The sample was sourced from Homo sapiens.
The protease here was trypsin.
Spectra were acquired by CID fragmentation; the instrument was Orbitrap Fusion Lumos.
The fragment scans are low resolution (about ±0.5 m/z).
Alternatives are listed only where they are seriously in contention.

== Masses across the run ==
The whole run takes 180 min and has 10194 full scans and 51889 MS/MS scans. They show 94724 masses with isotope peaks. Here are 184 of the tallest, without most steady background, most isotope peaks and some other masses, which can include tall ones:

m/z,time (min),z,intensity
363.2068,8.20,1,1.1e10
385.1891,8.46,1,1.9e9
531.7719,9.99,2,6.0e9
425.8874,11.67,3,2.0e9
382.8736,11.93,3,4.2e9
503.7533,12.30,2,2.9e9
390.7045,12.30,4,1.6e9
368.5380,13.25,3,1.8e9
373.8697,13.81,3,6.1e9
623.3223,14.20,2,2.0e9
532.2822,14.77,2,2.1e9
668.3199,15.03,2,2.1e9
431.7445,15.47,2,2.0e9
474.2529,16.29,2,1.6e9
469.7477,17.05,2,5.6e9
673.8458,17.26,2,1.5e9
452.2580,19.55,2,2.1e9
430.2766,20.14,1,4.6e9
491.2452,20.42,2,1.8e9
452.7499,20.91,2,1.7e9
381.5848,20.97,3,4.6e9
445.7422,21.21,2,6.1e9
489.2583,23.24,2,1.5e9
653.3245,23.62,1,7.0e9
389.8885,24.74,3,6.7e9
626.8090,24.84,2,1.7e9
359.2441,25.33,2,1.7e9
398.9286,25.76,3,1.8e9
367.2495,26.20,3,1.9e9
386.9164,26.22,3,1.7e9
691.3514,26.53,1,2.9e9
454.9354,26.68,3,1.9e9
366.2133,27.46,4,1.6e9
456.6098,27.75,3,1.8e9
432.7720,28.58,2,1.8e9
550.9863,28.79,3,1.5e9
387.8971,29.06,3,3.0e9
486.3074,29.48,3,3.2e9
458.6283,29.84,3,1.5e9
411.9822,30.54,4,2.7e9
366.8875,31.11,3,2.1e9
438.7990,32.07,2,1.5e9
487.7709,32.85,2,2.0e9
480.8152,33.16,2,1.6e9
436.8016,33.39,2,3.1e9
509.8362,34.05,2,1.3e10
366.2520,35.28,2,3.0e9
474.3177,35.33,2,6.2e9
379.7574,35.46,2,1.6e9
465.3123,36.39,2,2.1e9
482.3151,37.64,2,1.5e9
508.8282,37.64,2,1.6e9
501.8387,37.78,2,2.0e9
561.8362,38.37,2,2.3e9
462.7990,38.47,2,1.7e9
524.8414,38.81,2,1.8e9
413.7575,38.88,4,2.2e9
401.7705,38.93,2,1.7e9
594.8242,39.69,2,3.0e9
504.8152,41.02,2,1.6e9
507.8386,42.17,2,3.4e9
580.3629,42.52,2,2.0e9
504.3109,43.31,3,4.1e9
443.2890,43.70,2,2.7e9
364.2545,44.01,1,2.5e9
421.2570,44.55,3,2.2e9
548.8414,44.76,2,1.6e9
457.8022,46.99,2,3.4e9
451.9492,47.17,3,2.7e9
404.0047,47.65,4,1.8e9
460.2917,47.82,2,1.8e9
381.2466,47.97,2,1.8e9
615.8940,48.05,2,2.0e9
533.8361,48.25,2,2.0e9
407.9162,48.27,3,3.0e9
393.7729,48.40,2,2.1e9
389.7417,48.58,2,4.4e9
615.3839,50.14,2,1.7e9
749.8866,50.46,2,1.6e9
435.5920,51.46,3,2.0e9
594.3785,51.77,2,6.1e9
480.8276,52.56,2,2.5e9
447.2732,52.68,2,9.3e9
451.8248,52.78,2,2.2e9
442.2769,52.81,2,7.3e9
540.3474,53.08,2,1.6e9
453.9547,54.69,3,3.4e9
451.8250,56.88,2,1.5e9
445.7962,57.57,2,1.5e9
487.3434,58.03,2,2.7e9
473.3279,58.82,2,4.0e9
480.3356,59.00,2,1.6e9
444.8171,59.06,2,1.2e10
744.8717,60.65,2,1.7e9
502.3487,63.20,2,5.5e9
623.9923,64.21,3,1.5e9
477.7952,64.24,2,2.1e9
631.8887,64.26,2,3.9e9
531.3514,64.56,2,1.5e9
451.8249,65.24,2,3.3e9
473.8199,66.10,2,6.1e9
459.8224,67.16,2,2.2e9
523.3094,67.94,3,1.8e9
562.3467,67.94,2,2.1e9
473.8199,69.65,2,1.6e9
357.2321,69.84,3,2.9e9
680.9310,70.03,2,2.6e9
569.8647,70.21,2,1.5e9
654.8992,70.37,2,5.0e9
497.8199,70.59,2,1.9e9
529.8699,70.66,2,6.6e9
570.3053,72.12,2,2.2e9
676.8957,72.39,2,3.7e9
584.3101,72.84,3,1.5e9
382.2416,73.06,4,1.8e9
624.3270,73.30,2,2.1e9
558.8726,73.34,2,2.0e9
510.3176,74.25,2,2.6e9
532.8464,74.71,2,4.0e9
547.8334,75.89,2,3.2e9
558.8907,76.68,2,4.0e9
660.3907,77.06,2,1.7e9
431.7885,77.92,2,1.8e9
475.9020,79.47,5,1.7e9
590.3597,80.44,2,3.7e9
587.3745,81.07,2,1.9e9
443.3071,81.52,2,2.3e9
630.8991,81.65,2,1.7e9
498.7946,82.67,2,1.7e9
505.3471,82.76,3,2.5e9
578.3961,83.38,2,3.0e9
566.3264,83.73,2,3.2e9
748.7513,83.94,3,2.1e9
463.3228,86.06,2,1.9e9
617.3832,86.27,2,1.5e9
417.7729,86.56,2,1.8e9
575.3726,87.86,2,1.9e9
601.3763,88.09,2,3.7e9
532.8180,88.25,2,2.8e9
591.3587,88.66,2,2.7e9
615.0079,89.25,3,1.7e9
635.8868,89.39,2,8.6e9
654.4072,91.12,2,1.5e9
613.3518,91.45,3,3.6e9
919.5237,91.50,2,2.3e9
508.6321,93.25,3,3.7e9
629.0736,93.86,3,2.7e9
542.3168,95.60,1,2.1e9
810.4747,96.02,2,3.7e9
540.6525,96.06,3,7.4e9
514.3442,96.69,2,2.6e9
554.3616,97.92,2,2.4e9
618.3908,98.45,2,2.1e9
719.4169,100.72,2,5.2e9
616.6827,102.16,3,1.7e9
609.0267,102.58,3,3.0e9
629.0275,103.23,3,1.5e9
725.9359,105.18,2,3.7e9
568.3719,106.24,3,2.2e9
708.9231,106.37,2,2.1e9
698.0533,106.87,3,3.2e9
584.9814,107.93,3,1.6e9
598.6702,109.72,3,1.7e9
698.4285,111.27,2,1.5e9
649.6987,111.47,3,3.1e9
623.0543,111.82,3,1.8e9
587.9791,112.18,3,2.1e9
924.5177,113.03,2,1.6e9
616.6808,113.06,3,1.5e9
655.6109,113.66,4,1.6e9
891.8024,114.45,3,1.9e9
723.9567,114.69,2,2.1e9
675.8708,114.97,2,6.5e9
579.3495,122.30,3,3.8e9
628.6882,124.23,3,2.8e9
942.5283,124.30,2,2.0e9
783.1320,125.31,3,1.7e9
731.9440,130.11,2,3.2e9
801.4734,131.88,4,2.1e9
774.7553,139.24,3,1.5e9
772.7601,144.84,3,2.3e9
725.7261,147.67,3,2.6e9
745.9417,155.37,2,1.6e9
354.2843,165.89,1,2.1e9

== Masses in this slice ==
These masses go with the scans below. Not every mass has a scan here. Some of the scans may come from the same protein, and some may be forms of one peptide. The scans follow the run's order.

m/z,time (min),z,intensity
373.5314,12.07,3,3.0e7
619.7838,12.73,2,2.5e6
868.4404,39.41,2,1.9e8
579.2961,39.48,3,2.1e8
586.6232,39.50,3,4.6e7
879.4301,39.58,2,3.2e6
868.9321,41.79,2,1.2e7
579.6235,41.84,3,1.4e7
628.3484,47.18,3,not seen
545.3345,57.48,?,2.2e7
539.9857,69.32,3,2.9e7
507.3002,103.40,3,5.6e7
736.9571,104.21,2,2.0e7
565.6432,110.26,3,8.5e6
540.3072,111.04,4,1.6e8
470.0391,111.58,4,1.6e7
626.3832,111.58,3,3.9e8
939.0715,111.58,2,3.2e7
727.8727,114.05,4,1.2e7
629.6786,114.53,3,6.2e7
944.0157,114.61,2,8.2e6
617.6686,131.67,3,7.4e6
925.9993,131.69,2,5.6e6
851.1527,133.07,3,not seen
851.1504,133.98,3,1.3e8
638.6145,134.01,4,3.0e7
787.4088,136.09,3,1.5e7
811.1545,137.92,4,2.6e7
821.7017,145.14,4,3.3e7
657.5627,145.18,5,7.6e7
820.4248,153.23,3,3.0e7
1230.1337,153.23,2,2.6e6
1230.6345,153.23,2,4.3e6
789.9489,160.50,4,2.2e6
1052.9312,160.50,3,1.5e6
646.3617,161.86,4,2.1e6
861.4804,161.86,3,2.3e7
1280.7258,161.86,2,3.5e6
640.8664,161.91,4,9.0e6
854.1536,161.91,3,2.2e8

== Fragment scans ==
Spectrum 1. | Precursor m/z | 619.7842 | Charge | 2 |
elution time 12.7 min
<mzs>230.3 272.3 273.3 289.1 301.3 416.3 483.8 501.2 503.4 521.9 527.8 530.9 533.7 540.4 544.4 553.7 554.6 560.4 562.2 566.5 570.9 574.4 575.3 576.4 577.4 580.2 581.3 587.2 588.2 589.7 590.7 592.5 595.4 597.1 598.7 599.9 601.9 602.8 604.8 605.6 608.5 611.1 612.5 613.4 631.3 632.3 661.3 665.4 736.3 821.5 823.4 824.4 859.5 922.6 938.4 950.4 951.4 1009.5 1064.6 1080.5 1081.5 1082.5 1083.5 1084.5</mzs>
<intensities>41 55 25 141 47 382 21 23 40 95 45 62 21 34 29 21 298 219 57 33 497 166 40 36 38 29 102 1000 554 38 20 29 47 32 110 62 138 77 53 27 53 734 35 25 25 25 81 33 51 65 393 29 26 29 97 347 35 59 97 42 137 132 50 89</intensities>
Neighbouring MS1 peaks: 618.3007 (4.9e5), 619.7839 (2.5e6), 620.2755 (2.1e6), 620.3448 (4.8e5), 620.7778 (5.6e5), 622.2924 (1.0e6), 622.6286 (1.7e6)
Ions assigned: 289.1: y2 +NR, 665.4: y5 +SC[+57.0215]E, 736.3: y6 +A, 823.4: y7 +S, 938.4: y8 +D, 301.3: b1 +[+229.1629]-A, 416.3: b2 +D, 503.4: b3 +S, 574.4: b4 +A, 661.3: b5 +S, 821.5: b6 +C[+57.0215], 950.4: b7 +E, 1064.6: b8 +N, 272.3: y2-NH3, 611.1: parent-H2O++, 575.3: b4 isotope, 824.4: y7 isotope, 951.4: b7 isotope
Candidates:
1. [+229.1629]-ADSASC[+57.0215]ENR (99%)

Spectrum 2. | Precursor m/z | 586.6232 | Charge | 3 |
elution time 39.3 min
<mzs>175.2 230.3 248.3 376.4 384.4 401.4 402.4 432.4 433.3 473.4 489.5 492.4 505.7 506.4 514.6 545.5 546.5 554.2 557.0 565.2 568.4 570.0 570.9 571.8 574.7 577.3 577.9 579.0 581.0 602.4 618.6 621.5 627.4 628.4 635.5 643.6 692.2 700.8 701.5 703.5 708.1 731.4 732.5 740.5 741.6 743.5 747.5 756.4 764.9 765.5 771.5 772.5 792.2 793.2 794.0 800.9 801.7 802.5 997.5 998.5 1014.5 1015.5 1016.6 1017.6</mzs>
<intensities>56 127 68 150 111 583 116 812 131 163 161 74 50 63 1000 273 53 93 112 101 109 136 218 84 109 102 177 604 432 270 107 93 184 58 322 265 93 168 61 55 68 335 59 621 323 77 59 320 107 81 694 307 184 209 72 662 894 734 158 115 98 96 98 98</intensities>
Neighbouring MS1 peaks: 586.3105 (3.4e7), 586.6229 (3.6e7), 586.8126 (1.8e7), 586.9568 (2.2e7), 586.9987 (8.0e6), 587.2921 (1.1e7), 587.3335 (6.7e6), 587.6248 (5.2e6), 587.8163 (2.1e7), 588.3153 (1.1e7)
Ions assigned: 376.4: y1 +K[+229.1629], 489.5: y2 +I, 618.6: y3 +E, 514.6: y7++, 579.0: y8++ +E, 643.6: y9++ +E, 708.1: y10++ +E, 473.4: b2 +[+229.1629]-NE, 602.4: b3 +E, 731.4: b4 +E, 570.9: b8++, 635.5: b9++ +E, 692.2: b10++ +I, 570.0: y8-H2O++, 703.5: a4, 581.0: parent-H2O+++, 732.5: b4 isotope
Candidates:
1. [+229.1629]-NEEEGNSEEIK[+229.1629], carrying a sodium ion in place of a proton (+21.982 Da) at an undetermined site (90%)

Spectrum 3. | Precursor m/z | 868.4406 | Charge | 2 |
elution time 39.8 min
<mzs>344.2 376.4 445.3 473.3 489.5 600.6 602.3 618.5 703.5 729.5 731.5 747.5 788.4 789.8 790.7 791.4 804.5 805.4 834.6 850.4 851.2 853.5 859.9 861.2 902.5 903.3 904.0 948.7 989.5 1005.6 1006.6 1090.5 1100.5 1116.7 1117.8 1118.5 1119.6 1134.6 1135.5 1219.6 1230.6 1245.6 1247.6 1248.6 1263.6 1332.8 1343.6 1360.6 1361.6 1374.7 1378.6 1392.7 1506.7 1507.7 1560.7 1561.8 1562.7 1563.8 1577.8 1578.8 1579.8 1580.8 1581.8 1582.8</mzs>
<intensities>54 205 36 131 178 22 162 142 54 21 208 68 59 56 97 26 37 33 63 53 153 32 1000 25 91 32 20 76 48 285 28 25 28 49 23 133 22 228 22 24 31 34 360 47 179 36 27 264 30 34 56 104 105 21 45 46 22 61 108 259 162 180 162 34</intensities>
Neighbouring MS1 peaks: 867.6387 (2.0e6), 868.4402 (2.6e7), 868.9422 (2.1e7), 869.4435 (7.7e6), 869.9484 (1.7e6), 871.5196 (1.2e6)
Against scan 2, this peptide measures about 21.98 Da lighter. The peaks in common include scan 2's b2, b3, b4, y1, y2 and y3.
Ions assigned: 376.4: y1 +K[+229.1629], 489.5: y2 +I, 618.5: y3 +E, 747.5: y4 +E, 834.6: y5 +S, 948.7: y6 +N, 1005.6: y7 +G, 1134.6: y8 +E, 1263.6: y9 +E, 1392.7: y10 +E, 344.2: b1 +[+229.1629]-N, 473.3: b2 +E, 602.3: b3 +E, 731.5: b4 +E, 788.4: b5 +G, 902.5: b6 +N, 989.5: b7 +S, 1118.5: b8 +E, 1247.6: b9 +E, 1360.6: b10 +I, 729.5: y4-H2O, 1116.7: y8-H2O, 1245.6: y9-H2O, 1374.7: y10-H2O, 1100.5: b8-H2O, 1230.6: b9-NH3, 1343.6: b10-NH3, 445.3: a2, 703.5: a4, 1090.5: a8, 1219.6: a9, 859.9: parent-H2O++, 903.3: b6 isotope, 1006.6: y7 isotope, 1117.8: y8-H2O isotope, 1119.6: b8 isotope, 1135.5: y8 isotope, 1248.6: b9 isotope, 1361.6: b10 isotope
Candidates:
1. [+229.1629]-NEEEGNSEEIK[+229.1629] (99%)

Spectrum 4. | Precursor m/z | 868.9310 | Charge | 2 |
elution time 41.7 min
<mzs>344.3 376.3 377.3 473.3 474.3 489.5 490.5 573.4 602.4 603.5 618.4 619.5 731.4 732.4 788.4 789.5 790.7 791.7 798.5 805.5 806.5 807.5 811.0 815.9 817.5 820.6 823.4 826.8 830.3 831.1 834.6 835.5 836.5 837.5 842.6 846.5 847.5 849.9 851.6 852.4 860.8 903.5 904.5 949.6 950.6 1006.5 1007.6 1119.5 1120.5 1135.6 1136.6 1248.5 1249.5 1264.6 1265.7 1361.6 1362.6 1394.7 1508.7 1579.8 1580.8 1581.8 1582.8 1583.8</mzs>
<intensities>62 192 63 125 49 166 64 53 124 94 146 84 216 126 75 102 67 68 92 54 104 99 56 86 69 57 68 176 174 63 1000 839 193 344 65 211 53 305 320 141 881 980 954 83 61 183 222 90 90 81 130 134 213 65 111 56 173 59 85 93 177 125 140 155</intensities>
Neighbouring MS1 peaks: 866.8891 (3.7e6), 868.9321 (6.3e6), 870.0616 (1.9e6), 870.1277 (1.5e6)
Relative to scan 3, this peptide measures about 0.98 Da heavier. Shared peaks include scan 3's b2, b3, b4, b5, y1, y2, y3 and y5.
Ions assigned: 376.3: y1 +K[+229.1629], 489.5: y2 +I, 618.4: y3 +E, 834.6: y5 +SE, 949.6: y6 +N[+0.9840], 1006.5: y7 +G, 1135.6: y8 +E, 1264.6: y9 +E, 344.3: b1 +[+229.1629]-N, 473.3: b2 +E, 602.4: b3 +E, 731.4: b4 +E, 788.4: b5 +G, 903.5: b6 +N[+0.9840], 1119.5: b8 +SE, 1248.5: b9 +E, 1361.6: b10 +I, 817.5: y5-NH3, 377.3: y1 isotope, 474.3: b2 isotope, 490.5: y2 isotope, 732.4: b4 isotope, 950.6: y6 isotope
Candidates:
1. [+229.1629]-NEEEGN[+0.9840]SEEIK[+229.1629] (99%)

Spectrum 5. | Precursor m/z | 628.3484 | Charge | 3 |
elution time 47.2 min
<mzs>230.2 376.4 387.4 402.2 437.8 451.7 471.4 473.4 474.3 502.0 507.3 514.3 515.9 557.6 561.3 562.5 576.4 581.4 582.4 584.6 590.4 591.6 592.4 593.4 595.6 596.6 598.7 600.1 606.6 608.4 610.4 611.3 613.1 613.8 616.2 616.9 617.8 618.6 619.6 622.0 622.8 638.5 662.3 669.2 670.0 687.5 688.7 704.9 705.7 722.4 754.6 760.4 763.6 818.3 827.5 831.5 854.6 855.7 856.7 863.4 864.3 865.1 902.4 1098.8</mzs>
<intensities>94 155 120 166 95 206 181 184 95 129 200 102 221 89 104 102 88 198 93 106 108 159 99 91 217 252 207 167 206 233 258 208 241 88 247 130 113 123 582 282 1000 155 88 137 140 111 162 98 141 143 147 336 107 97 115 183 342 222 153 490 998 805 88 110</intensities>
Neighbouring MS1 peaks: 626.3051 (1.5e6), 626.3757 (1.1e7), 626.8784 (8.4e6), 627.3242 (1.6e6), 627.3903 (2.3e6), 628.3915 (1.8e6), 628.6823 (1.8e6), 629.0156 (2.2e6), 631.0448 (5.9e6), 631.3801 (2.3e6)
Ions assigned: 376.4: y1 +K[+229.1629], 507.3: y2 +M, 608.4: y3 +T, 722.4: y4 +N, 387.4: b3++ +[+229.1629]-GK[+229.1629]E, 902.4: b4 +E, 515.9: b5++ +Q, 581.4: b6++ +M, 638.5: b7++ +N, 754.6: b9++ +TM, 590.4: y3-H2O, 622.8: parent-H2O+++
Candidates:
1. [+229.1629]-GK[+229.1629]EEQMNTMK[+229.1629] (90%)

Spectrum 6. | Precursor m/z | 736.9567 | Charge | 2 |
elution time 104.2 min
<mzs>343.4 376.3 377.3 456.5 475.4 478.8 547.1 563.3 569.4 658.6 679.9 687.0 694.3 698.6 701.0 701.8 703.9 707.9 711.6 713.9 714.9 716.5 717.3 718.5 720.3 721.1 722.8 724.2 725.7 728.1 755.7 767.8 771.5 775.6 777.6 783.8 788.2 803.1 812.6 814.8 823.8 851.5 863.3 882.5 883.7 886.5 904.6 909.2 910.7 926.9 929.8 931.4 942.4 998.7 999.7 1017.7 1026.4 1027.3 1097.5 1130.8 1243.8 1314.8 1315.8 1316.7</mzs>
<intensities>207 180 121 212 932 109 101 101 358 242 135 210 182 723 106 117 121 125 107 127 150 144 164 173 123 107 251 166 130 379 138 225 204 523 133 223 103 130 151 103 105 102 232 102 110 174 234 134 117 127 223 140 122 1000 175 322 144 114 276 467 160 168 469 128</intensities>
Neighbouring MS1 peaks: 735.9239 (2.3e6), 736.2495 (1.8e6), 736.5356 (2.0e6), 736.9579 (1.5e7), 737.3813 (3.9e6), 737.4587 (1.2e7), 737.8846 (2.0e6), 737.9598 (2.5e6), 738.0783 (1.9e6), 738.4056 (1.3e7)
Ions assigned: 376.3: y1 +K[+229.1629], 475.4: y2 +V, 718.5: y5 +GAD, 775.6: y6 +G, 904.6: y7 +E, 1017.7: y8 +L, 1130.8: y9 +L, 343.4: b1 +[+229.1629]-L, 456.5: b2 +L, 569.4: b3 +L, 698.6: b4 +E, 812.6: b6 +GG, 883.7: b7 +A, 998.7: b8 +D, 886.5: y7-H2O, 728.1: parent-H2O++
Candidates:
1. [+229.1629]-LLLEGGADVK[+229.1629] (99%)

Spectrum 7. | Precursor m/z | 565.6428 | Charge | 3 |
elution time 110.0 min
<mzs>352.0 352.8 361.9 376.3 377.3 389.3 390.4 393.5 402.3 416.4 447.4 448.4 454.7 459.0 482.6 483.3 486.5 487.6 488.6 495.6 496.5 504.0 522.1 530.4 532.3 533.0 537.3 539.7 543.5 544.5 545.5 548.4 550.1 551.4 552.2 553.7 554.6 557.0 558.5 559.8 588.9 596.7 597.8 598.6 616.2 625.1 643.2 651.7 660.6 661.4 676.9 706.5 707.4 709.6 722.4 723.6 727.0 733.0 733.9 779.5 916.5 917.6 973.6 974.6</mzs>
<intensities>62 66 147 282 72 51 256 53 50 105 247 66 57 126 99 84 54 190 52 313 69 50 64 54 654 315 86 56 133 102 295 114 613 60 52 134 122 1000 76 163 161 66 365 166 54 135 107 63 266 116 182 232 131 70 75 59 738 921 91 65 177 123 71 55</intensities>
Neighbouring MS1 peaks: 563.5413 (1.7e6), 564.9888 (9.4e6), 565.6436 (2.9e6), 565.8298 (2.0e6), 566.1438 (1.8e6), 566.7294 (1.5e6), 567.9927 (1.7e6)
Ions assigned: 376.3: y1 +K[+229.1629], 447.4: y2 +A, 722.4: y4 +C[+57.0215]D, 361.9: y4++, 779.5: y5 +G, 390.4: y5++, 495.6: y7++ +PI, 676.9: y10++ +DFT, 706.5: b4, 402.3: b5++ +P, 916.5: b6 +I, 459.0: b6++, 973.6: b7 +G, 487.6: b7++, 625.1: b9++ +C[+57.0215]D, 660.6: b10++ +A, 559.8: parent-H2O+++, 377.3: y1 isotope, 448.4: y2 isotope, 707.4: b4 isotope, 917.6: b6 isotope, 974.6: b7 isotope
Candidates:
1. [+229.1629]-LDFTPIGC[+57.0215]DAK[+229.1629] (99%)

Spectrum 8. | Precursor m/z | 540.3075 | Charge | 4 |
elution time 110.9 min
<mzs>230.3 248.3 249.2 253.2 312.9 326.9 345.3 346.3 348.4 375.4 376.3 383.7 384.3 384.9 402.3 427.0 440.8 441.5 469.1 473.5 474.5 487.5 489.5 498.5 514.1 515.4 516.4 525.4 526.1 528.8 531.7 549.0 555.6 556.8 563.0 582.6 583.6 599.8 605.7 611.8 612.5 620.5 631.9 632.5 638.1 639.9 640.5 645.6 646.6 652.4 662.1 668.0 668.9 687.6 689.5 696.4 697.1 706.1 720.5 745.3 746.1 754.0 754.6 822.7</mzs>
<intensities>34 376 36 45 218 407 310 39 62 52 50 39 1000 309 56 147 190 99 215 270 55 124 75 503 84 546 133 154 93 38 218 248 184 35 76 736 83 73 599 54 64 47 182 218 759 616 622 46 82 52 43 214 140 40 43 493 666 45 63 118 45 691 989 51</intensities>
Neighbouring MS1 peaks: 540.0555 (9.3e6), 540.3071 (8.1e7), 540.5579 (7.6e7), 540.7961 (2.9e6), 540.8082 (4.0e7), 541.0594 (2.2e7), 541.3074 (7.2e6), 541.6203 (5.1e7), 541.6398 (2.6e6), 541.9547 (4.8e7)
Ions assigned: nothing assigned
Candidates: unassigned

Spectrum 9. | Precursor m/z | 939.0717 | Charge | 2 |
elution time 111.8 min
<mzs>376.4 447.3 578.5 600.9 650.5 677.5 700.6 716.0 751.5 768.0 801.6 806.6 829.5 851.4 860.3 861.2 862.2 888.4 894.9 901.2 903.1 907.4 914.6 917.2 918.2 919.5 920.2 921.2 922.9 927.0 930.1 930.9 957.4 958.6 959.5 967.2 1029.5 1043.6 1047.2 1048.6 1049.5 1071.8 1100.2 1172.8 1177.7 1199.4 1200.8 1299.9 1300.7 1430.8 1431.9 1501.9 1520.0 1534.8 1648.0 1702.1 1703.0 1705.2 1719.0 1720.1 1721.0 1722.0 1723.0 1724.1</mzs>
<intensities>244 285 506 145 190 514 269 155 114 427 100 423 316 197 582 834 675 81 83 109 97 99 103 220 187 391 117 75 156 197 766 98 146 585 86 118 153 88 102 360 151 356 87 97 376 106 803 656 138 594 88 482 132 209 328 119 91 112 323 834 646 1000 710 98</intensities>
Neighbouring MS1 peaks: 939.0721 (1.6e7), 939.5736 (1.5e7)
Ions assigned: 376.4: y1 +K[+229.1629], 447.3: y2 +A, 578.5: y3 +M, 677.5: y4 +V, 806.6: y5 +E, 919.5: y6 +I, 1048.6: y7 +E, 1177.7: y8 +E, 1534.8: y9 +K[+229.1629], 768.0: y9++, 700.6: b2 +[+229.1629]-LK[+229.1629], 829.5: b3 +E, 958.6: b4 +E, 1071.8: b5 +I, 1200.8: b6 +E, 600.9: b6++, 1299.9: b7 +V, 650.5: b7++, 1430.8: b8 +M, 716.0: b8++, 1501.9: b9 +A, 751.5: b9++, 801.6: a3, 1172.8: a6, 930.1: parent-H2O++, 959.5: b4 isotope, 1049.5: y7 isotope, 1300.7: b7 isotope, 1431.9: b8 isotope
Candidates:
1. [+229.1629]-LK[+229.1629]EEIEVMAK[+229.1629] (99%)

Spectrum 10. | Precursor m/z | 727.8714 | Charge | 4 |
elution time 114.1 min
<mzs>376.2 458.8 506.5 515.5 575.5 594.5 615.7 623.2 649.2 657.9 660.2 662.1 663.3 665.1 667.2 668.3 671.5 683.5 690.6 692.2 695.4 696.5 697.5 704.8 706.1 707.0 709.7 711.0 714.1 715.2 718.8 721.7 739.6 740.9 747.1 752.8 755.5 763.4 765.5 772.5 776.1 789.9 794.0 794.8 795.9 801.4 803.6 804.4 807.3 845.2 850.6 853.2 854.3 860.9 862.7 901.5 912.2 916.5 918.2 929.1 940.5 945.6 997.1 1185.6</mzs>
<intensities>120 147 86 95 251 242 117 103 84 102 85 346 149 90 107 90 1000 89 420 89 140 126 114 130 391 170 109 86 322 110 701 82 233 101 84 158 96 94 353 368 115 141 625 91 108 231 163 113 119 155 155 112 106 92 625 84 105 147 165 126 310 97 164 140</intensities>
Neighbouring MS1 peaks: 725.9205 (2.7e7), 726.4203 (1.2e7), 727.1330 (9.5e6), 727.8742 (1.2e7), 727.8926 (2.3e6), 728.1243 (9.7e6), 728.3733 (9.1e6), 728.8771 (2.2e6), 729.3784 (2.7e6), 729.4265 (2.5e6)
Ions assigned: nothing assigned
Candidates: no reliable match

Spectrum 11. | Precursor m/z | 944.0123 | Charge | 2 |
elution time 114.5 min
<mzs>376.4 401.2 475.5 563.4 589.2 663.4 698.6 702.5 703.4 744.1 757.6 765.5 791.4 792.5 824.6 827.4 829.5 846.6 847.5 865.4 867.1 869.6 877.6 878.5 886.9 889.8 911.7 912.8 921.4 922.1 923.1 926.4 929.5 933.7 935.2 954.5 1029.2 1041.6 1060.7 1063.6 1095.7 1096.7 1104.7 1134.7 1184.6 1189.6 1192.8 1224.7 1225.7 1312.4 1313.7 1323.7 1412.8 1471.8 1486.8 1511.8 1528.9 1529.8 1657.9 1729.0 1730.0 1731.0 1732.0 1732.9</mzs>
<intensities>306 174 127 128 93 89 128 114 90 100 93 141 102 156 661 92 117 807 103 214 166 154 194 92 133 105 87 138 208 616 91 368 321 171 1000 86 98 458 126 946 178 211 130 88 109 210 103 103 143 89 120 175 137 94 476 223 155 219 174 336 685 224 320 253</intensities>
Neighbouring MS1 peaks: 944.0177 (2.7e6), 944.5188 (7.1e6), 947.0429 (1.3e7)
Ions assigned: 376.4: y1 +K[+229.1629], 475.5: y2 +V, 933.7: y6, 1096.7: y7 +Y, 1225.7: y8 +E, 1471.8: y10 +FV, 1528.9: y11 +G, 563.4: b3 +[+229.1629]-EGF, 791.4: b5 +VE, 954.5: b6 +Y, 1184.6: b8 +TE, 1313.7: b9 +Q[+0.9840], 1412.8: b10 +V, 1511.8: b11 +V, 935.2: parent-H2O++
Candidates:
1. [+229.1629]-EGFVEYTEQ[+0.9840]VVK[+229.1629] (98%)

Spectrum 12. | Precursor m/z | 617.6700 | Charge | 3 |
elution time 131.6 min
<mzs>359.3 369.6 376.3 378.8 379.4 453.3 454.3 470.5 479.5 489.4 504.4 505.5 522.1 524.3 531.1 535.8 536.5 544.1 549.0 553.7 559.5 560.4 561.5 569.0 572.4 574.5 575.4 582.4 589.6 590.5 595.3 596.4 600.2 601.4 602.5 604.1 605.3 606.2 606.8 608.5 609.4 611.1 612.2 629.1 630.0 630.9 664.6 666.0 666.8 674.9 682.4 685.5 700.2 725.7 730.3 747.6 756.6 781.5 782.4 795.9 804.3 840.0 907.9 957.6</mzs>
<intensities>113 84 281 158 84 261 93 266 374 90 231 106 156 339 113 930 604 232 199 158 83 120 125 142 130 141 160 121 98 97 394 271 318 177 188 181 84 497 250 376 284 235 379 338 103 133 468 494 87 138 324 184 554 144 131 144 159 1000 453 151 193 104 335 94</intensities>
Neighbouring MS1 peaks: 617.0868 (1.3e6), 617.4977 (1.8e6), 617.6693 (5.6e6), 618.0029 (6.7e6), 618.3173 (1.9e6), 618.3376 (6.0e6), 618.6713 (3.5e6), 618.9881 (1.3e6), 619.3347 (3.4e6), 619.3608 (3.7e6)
Ions assigned: 453.3: y3 +YDR, 524.3: y4 +A, 595.3: y5 +A, 781.5: y6 +W, 572.4: b4, 685.5: b5 +I, 756.6: b6 +A, 957.6: b8 +SN, 479.5: b8++, 535.8: b9++ +I, 629.1: b10++ +W, 664.6: b11++ +A, 700.2: b12++ +A, 454.3: y3 isotope, 782.4: y6 isotope
Candidates:
1. [+229.1629]-VTAAIASNIWAAYDR (99%)

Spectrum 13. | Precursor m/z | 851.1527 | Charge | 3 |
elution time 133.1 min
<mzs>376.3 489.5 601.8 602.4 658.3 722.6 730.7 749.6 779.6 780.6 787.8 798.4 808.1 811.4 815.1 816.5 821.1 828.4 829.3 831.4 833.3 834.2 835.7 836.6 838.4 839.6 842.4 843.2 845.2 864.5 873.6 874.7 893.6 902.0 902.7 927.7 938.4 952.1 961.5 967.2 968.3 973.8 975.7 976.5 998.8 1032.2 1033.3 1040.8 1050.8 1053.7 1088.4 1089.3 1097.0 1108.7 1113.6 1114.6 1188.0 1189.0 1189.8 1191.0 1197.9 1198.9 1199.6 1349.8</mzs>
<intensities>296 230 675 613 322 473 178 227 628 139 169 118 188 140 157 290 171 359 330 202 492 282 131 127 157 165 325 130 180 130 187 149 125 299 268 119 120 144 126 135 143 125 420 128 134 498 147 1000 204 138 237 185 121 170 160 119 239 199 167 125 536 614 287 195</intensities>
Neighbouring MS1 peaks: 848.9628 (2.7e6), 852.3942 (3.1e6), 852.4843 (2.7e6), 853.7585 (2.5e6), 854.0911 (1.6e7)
Ions assigned: 376.3: y1 +K[+229.1629], 489.5: y2 +L, 602.4: y3 +L, 749.6: y4 +F, 1108.7: y7 +NMN, 1349.8: y9 +IQ, 968.3: y12++ +LK[+229.1629]D, 730.7: b4, 601.8: b6++ +K[+229.1629]D, 658.3: b7++ +I, 722.6: b8++ +Q, 779.6: b9++ +N, 902.0: b11++ +MN, 975.7: b12++ +F, 1032.2: b13++ +L
Candidates:
1. [+229.1629]-EEELK[+229.1629]DIQNMNFLLK[+229.1629] (99%)

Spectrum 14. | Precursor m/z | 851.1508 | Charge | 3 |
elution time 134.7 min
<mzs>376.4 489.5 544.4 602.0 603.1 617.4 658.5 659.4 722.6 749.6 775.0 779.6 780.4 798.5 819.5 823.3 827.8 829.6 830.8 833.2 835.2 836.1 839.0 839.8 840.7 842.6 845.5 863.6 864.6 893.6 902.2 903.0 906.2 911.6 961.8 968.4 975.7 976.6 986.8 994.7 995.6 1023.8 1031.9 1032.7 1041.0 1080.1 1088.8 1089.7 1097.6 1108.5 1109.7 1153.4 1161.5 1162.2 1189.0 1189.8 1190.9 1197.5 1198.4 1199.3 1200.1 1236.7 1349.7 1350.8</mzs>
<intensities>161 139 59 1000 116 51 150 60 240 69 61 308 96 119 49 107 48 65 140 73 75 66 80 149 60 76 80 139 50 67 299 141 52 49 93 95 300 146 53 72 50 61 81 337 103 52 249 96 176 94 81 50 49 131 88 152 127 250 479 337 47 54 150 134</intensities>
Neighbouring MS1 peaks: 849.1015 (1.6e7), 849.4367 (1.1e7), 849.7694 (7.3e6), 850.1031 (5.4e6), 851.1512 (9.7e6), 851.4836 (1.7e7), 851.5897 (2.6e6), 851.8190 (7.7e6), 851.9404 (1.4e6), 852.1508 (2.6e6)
Same precursor as scan 13, but 2 min later. Recurring here: that scan's b12++, b13++, y1, y2, y4, y7, y9 and y12++.
Ions assigned: 376.4: y1 +K[+229.1629], 489.5: y2 +L, 749.6: y4 +FL, 863.6: y5 +N, 994.7: y6 +M, 1108.5: y7 +N, 1236.7: y8 +Q, 1349.7: y9 +I, 911.6: y11++ +K[+229.1629]D, 968.4: y12++ +L, 1032.7: y13++ +E, 1097.6: y14++ +E, 617.4: b3 +[+229.1629]-EEE, 544.4: b5++ +LK[+229.1629], 602.0: b6++ +D, 658.5: b7++ +I, 722.6: b8++ +Q, 779.6: b9++ +N, 902.2: b11++ +MN, 975.7: b12++ +F, 1031.9: b13++ +L, 1088.8: b14++ +L, 864.6: y5 isotope, 995.6: y6 isotope, 1109.7: y7 isotope, 1350.8: y9 isotope
Candidates:
1. [+229.1629]-EEELK[+229.1629]DIQNMNFLLK[+229.1629] (99%)

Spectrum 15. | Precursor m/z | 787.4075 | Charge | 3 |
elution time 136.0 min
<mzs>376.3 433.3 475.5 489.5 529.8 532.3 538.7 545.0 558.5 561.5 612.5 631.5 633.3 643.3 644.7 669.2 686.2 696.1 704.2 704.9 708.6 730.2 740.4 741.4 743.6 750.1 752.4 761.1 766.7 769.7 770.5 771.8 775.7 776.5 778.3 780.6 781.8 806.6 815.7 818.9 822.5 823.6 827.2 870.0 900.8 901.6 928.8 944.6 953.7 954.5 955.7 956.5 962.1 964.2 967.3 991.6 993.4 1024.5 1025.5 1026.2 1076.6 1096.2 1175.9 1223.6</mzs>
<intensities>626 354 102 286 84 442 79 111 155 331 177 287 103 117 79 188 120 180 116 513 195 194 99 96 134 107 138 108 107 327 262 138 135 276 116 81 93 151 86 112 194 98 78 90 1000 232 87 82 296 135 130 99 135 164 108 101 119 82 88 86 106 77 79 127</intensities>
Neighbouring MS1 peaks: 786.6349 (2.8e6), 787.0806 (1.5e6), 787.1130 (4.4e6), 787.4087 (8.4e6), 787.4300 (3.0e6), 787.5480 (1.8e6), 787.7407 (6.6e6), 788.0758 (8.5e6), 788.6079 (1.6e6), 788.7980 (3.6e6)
Ions assigned: 376.3: y1 +K[+229.1629], 433.3: y2 +G, 561.5: y3 +Q, 708.6: y4 +F, 822.5: y5 +N, 953.7: y6 +M, 1024.5: y7 +A, 643.3: y9++ +FL, 815.7: y13++, 1076.6: b8, 538.7: b8++, 1223.6: b9 +F, 612.5: b9++, 669.2: b10++ +L, 704.9: b11++ +A, 769.7: b12++ +M, 827.2: b13++ +N, 900.8: b14++ +F, 529.8: b8-H2O++, 761.1: b12-H2O++, 955.7: b15-H2O++, 991.6: a7, 781.8: parent-H2O+++, 823.6: y5 isotope
Candidates:
1. [+229.1629]-C[+57.0215]LLDNSSGFLAMNFQGK[+229.1629] (99%)

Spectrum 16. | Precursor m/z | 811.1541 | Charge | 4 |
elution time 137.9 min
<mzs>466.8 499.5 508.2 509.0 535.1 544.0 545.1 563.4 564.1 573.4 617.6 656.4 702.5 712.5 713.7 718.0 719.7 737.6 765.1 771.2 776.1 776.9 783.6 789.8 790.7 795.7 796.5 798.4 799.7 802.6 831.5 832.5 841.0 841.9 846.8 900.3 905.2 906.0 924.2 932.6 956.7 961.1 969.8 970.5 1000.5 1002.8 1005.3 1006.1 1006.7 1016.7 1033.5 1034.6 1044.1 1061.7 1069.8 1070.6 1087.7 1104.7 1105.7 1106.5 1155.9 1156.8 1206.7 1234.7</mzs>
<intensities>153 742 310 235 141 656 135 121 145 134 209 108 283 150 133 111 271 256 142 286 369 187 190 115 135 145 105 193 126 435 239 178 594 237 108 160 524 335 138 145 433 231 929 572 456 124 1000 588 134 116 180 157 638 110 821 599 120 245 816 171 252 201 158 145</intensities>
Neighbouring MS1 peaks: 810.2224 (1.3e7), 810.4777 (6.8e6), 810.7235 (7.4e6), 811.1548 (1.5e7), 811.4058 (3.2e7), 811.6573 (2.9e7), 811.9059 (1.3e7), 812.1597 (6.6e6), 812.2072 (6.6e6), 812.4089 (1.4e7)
Ions assigned: 563.4: y9++, 776.1: y13++, 905.2: y15++ +EE, 969.8: y16++ +E, 1005.3: y17++ +A, 1069.8: y18++ +E, 1155.9: y20++ +TA, 573.4: b3 +[+229.1629]-TEL, 702.5: b4 +E, 831.5: b5 +E, 932.6: b6 +T, 1033.5: b7 +T, 1104.7: b8 +A, 846.8: b13++, 1002.8: b16++ +IQA
Candidates:
1. [+229.1629]-TELEETTAEAEEEIQALTAHRDEIQR (99%)

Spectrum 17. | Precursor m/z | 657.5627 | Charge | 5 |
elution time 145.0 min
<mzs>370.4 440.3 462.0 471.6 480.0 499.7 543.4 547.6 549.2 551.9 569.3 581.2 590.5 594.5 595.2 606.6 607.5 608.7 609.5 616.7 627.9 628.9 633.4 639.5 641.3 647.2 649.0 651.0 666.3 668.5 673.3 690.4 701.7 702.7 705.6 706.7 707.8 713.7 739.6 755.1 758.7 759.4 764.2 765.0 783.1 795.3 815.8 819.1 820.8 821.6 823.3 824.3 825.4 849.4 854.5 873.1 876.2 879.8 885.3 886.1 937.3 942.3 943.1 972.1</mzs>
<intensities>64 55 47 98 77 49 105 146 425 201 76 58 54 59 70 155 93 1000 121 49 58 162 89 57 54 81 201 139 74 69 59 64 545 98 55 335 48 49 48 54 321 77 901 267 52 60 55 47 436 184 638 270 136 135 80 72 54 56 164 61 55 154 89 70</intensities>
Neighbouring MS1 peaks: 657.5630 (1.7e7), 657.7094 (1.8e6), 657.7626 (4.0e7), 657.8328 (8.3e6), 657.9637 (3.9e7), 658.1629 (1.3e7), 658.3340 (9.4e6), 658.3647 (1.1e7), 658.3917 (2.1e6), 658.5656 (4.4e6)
Ions assigned: 440.3: y3 +HQR, 569.3: y4 +E, 854.5: y7 +DAV, 606.6: y8++ +K[+229.1629], 706.7: y10++ +SL, 764.2: y11++ +D, 820.8: y12++ +L, 547.6: y12+++, 885.3: y13++ +E, 942.3: y14++ +N, 551.9: b6++, 608.7: b7++ +L, 701.7: b8++ +W, 758.7: b9++ +N, 823.3: b10++ +E, 849.4: b16+++
Candidates:
1. [+229.1629]-EK[+229.1629]EISGLWNELDSLK[+229.1629]DAVEHQR (99%)

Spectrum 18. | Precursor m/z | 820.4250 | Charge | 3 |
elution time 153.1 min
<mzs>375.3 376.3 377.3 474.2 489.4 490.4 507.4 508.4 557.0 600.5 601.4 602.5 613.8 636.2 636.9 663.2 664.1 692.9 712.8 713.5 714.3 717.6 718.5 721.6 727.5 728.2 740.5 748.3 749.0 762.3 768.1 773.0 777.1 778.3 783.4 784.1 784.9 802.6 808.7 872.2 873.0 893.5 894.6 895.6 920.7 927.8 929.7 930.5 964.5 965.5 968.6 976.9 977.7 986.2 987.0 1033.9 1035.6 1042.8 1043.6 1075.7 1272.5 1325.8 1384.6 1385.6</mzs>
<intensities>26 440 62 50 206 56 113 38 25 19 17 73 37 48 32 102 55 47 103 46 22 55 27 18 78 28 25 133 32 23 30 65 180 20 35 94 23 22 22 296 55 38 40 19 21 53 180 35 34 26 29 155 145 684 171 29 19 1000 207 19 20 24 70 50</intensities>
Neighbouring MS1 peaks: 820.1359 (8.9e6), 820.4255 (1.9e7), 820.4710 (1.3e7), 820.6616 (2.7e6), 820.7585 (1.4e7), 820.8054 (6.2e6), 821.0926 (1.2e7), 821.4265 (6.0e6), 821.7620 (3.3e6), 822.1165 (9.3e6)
Ions assigned: 376.3: y1 +K[+229.1629], 489.4: y2 +L, 602.5: y3 +L, 717.6: y4 +D, 1075.7: y7 +C[+57.0215]VV, 740.5: b4, 1384.6: b10, 692.9: b10++, 773.0: b11++ +C[+57.0215], 872.2: b13++ +VV, 929.7: b14++ +D, 986.2: b15++ +L, 1042.8: b16++ +L, 976.9: b15-H2O++, 377.3: y1 isotope, 490.4: y2 isotope, 718.5: y4 isotope, 1385.6: b10 isotope
Candidates:
1. [+229.1629]-TMMFSEDEALC[+57.0215]VVDLLK[+229.1629] (90%)

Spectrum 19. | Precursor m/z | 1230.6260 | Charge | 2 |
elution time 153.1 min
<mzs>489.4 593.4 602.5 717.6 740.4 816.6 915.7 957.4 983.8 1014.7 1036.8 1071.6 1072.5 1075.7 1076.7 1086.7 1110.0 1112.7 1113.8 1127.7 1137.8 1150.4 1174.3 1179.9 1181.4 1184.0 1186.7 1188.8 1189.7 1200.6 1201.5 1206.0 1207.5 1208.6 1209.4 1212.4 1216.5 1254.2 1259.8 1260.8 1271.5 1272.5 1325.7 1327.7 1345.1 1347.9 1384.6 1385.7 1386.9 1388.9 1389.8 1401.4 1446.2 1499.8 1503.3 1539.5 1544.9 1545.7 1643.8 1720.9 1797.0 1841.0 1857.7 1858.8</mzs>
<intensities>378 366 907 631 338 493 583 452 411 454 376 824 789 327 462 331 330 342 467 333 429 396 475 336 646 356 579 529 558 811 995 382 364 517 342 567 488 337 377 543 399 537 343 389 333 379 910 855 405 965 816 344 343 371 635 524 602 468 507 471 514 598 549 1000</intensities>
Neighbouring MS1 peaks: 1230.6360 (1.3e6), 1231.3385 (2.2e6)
Ions assigned: 489.4: y2 +LK[+229.1629], 602.5: y3 +L, 717.6: y4 +D, 816.6: y5 +V, 915.7: y6 +V, 1075.7: y7 +C[+57.0215], 1188.8: y8 +L, 1259.8: y9 +A, 1388.9: y10 +E, 593.4: b3 +[+229.1629]-TMM, 740.4: b4 +F, 1071.6: b7 +SED, 1200.6: b8 +E, 1384.6: b10 +AL, 1643.8: b12 +C[+57.0215]V, 1385.7: b10 isotope, 1389.8: y10 isotope
Candidates:
1. [+229.1629]-TMMFSEDEALC[+57.0215]VVDLLK[+229.1629] with an M+1 precursor (90%)

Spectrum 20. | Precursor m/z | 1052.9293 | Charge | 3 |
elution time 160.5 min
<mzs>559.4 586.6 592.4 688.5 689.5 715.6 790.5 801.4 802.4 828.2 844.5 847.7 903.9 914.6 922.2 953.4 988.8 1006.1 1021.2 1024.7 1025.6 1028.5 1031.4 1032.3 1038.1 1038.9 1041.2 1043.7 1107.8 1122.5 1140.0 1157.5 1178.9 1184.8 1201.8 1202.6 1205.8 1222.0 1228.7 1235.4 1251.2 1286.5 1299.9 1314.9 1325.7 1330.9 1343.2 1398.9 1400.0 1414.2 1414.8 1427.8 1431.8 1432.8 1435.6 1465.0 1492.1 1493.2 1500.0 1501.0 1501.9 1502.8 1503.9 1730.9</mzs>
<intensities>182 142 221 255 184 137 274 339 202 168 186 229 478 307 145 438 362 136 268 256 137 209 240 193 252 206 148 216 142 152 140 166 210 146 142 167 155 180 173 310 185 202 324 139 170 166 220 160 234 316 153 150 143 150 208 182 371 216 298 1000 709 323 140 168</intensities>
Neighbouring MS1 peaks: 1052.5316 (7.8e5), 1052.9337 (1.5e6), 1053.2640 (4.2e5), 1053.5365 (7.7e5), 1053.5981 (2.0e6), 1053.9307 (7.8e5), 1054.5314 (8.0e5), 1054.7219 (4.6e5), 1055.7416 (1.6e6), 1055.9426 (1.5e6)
Ions assigned: 586.6: y5, 715.6: y6 +E, 844.5: y7 +E, 1330.9: y9 +K[+229.1629]E, 1431.8: y10 +T, 922.2: y14++, 1122.5: y18++, 1178.9: y19++ +L, 1235.4: y20++ +L, 1299.9: y21++ +E, 1414.2: y23++ +VE, 559.4: b3 +[+229.1629]-TVE, 688.5: b4 +E, 914.6: b6 +LL, 1043.7: b7 +E, 1201.8: b9 +TG, 1314.9: b10 +L, 1427.8: b11 +I, 828.2: b13++ +QV, 1157.5: b17++, 1222.0: b18++ +E, 1286.5: b19++ +E, 1343.2: b20++ +L, 1400.0: b21++ +N, 1435.6: b22++ +A, 1492.1: b23++ +I, 1414.8: y10-NH3, 801.4: b5 or y12++, 1432.8: y10 isotope
Candidates:
1. [+229.1629]-TVEELLETGLIQVATK[+229.1629]EEELNAIR (99%)

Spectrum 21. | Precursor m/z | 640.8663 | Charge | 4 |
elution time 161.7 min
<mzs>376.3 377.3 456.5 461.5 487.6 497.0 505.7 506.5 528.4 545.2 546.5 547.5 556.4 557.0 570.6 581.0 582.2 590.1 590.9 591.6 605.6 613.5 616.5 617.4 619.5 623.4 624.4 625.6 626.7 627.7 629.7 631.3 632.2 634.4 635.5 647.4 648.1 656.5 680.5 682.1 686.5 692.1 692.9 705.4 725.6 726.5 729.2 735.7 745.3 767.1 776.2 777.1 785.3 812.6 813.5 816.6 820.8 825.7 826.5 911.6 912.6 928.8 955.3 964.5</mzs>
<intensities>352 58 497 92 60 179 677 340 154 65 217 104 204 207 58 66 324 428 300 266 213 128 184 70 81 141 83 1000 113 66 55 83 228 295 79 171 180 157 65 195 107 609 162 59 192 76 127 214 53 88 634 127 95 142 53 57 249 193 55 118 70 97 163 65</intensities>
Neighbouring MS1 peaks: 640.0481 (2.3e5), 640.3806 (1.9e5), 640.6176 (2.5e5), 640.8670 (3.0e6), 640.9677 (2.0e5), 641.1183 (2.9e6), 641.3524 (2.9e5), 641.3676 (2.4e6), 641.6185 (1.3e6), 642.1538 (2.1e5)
Ions assigned: 376.3: y1 +K[+229.1629], 505.7: y2 +E, 634.4: y3 +E, 705.4: y4 +A, 461.5: y6++ +DT, 546.5: y8++ +VA, 590.1: y9++ +S, 625.6: y10++ +A, 682.1: y11++ +I, 725.6: y12++ +S, 825.7: y14++ +VT, 812.6: b5, 911.6: b6 +V, 456.5: b6++, 692.1: b11++, 735.7: b12++ +S, 785.3: b13++ +V, 820.8: b14++ +A, 928.8: b16++ +DT, 816.6: y14-H2O++, 656.5: b10++ or a4, 776.2: y13++ or b13-H2O++, 377.3: y1 isotope, 635.5: y3 isotope, 813.5: b5 isotope, 912.6: b6 isotope
Candidates:
1. [+229.1629]-LVLEQVVTSIASVADTAEEK[+229.1629] (99%)

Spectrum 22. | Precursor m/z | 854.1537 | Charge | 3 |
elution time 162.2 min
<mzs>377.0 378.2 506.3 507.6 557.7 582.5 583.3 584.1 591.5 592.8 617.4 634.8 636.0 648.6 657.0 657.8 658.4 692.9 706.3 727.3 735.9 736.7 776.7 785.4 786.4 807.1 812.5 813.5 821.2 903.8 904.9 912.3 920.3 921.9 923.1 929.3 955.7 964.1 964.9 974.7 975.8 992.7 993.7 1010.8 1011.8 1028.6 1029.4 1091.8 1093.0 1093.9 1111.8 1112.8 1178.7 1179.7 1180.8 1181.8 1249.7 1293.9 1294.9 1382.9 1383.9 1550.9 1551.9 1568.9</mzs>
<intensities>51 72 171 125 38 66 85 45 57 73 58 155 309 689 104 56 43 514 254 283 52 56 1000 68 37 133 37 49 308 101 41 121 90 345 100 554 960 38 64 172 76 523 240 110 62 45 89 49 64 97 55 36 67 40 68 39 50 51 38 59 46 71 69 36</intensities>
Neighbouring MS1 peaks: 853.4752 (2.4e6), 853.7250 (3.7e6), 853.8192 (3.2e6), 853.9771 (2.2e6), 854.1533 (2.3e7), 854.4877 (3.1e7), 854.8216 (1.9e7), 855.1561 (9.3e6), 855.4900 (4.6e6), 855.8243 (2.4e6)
Same neutral mass as scan 21, in a different charge state. The peaks in common include scan 21's b12++, b13++ and y3.
Ions assigned: 634.8: y3 +EEK[+229.1629], 921.9: y6 +DTA, 992.7: y7 +A, 1091.8: y8 +V, 1178.7: y9 +S, 1249.7: y10 +A, 1550.9: y13 +TSI, 1010.8: b7, 1111.8: b8 +T, 735.9: b12++, 785.4: b13++ +V, 903.8: y6-H2O, 974.7: y7-H2O, 904.9: y6-H2O isotope, 923.1: y6 isotope, 993.7: y7 isotope, 1011.8: b7 isotope, 1112.8: b8 isotope, 1179.7: y9 isotope, 1551.9: y13 isotope
Candidates:
1. [+229.1629]-LVLEQVVTSIASVADTAEEK[+229.1629] (90%)

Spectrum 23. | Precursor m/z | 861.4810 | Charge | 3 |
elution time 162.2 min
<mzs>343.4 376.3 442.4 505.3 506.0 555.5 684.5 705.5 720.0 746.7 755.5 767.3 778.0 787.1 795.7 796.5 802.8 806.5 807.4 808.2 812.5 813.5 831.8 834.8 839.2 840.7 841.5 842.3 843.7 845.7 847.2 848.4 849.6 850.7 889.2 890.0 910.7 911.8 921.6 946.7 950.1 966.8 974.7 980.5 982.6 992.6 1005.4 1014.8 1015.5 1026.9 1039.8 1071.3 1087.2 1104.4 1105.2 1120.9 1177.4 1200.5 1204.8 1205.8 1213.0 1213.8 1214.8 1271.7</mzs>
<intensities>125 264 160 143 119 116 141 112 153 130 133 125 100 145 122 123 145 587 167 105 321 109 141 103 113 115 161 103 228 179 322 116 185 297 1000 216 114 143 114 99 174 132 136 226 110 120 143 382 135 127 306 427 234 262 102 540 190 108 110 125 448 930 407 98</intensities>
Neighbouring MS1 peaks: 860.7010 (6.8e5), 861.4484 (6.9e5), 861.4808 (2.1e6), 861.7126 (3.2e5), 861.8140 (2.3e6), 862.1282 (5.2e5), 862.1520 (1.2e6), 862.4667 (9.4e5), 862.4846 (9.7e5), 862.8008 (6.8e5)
Compared with scan 21, this peptide measures about 21.99 Da heavier. Shared peaks include scan 21's b5, y1, y2 and y4.
Ions assigned: 376.3: y1 +K[+229.1629], 505.3: y2 +E, 705.5: y4 +AE, 806.5: y5 +T, 1271.7: y10, 787.1: y13++ +TSI, 950.1: y16++ +QVV, 1014.8: y17++ +E, 1071.3: y18++ +L, 1120.9: y19++ +V, 343.4: b1 +[+229.1629]-L, 442.4: b2 +V, 555.5: b3 +L, 684.5: b4 +E, 812.5: b5 +Q, 889.2: b15++, 1039.8: b18++ +TAE, 1104.4: b19++ +E, 807.4: y5 isotope, 813.5: b5 isotope
Candidates:
1. [+229.1629]-LVLEQVVTSIASVADTAEEK[+229.1629] plus a sodium ion in place of a proton (+21.982 Da), site not determined (90%)

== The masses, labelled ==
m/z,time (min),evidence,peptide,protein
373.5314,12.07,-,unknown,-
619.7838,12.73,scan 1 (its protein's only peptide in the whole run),[+229.1629]-ADSASC[+57.0215]ENR,JARID2 (rests on one peptide)
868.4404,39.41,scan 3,[+229.1629]-NEEEGNSEEIK[+229.1629],ZMPSTE24
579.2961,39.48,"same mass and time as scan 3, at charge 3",[+229.1629]-NEEEGNSEEIK[+229.1629],ZMPSTE24
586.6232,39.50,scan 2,[+229.1629]-NEEEGNSEEIK[+229.1629] + a sodium ion in place of a proton (+21.982 Da) (site open),ZMPSTE24
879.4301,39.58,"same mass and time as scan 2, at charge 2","[+229.1629]-NEEEGNSEEIK[+229.1629], carrying a sodium ion in place of a proton (+21.982 Da) at an undetermined site",ZMPSTE24
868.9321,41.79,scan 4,[+229.1629]-NEEEGN[+0.9840]SEEIK[+229.1629],ZMPSTE24
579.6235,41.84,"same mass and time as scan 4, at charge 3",[+229.1629]-NEEEGN[+0.9840]SEEIK[+229.1629],ZMPSTE24
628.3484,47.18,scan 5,[+229.1629]-GK[+229.1629]EEQMNTMK[+229.1629],KTN1
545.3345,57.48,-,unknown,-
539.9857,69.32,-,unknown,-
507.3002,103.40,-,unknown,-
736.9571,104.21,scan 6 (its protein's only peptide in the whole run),[+229.1629]-LLLEGGADVK[+229.1629],ASB6 (rests on one peptide)
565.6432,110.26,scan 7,[+229.1629]-LDFTPIGC[+57.0215]DAK[+229.1629],AHR
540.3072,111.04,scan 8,unknown,-
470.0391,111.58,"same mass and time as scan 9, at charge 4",[+229.1629]-LK[+229.1629]EEIEVMAK[+229.1629],ZMPSTE24
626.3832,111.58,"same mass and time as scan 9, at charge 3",[+229.1629]-LK[+229.1629]EEIEVMAK[+229.1629],ZMPSTE24
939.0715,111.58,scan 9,[+229.1629]-LK[+229.1629]EEIEVMAK[+229.1629],ZMPSTE24
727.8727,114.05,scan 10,unknown,-
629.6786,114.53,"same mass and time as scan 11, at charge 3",[+229.1629]-EGFVEYTEQ[+0.9840]VVK[+229.1629],IPO5 (or a close relative)
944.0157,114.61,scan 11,[+229.1629]-EGFVEYTEQ[+0.9840]VVK[+229.1629],IPO5 (or a close relative)
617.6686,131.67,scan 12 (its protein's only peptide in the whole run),[+229.1629]-VTAAIASNIWAAYDR,LAMTOR2 (rests on one peptide)
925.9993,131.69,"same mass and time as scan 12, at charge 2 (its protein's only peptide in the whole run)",[+229.1629]-VTAAIASNIWAAYDR,LAMTOR2 (rests on one peptide)
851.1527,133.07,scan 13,[+229.1629]-EEELK[+229.1629]DIQNMNFLLK[+229.1629],KTN1
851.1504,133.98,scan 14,[+229.1629]-EEELK[+229.1629]DIQNMNFLLK[+229.1629],KTN1
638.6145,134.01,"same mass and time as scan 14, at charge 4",[+229.1629]-EEELK[+229.1629]DIQNMNFLLK[+229.1629],KTN1
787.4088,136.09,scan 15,[+229.1629]-C[+57.0215]LLDNSSGFLAMNFQGK[+229.1629],AHR
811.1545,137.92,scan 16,[+229.1629]-TELEETTAEAEEEIQALTAHRDEIQR,CIT
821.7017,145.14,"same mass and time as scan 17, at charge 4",[+229.1629]-EK[+229.1629]EISGLWNELDSLK[+229.1629]DAVEHQR,KTN1
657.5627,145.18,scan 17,[+229.1629]-EK[+229.1629]EISGLWNELDSLK[+229.1629]DAVEHQR,KTN1
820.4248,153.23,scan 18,[+229.1629]-TMMFSEDEALC[+57.0215]VVDLLK[+229.1629],KTN1
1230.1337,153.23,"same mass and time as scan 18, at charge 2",[+229.1629]-TMMFSEDEALC[+57.0215]VVDLLK[+229.1629],KTN1
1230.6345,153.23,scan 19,[+229.1629]-TMMFSEDEALC[+57.0215]VVDLLK[+229.1629] with an M+1 precursor,KTN1
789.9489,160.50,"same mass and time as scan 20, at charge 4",[+229.1629]-TVEELLETGLIQVATK[+229.1629]EEELNAIR,KTN1
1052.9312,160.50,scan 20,[+229.1629]-TVEELLETGLIQVATK[+229.1629]EEELNAIR,KTN1
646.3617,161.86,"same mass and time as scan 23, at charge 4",[+229.1629]-LVLEQVVTSIASVADTAEEK[+229.1629] with a sodium ion in place of a proton (+21.982 Da) (unlocalised),IPO5
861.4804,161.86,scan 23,"[+229.1629]-LVLEQVVTSIASVADTAEEK[+229.1629] plus a sodium ion in place of a proton (+21.982 Da), site not determined",IPO5
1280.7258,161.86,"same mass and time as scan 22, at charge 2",[+229.1629]-LVLEQVVTSIASVADTAEEK[+229.1629],IPO5
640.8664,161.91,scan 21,[+229.1629]-LVLEQVVTSIASVADTAEEK[+229.1629],IPO5
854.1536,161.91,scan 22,[+229.1629]-LVLEQVVTSIASVADTAEEK[+229.1629],IPO5

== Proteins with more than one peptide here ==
- Scans 2, 3, 4 and 9: 2 peptides of CAAX prenyl protease 1 homolog (ZMPSTE24, O75844). These scans cover residues 234-243 and 304-314 of its 475 residues.
- Scans 5, 13, 14, 17, 18, 19 and 20: 5 peptides of Kinectin (KTN1, Q86UP2). These scans cover residues 293-309, 634-648, 746-769, 871-880 and 1005-1026 of its 1357 residues.
- Scans 7 and 15: 2 peptides of Aryl hydrocarbon receptor (AHR, P35869). These scans cover residues 226-242 and 293-303 of its 848 residues.
- Scans 11, 21, 22 and 23: 2 peptides of Importin-5 (IPO5, O00410). These scans cover residues 507-526 and 694-705 of its 1097 residues. 1 of the peptides could also come from a close relative.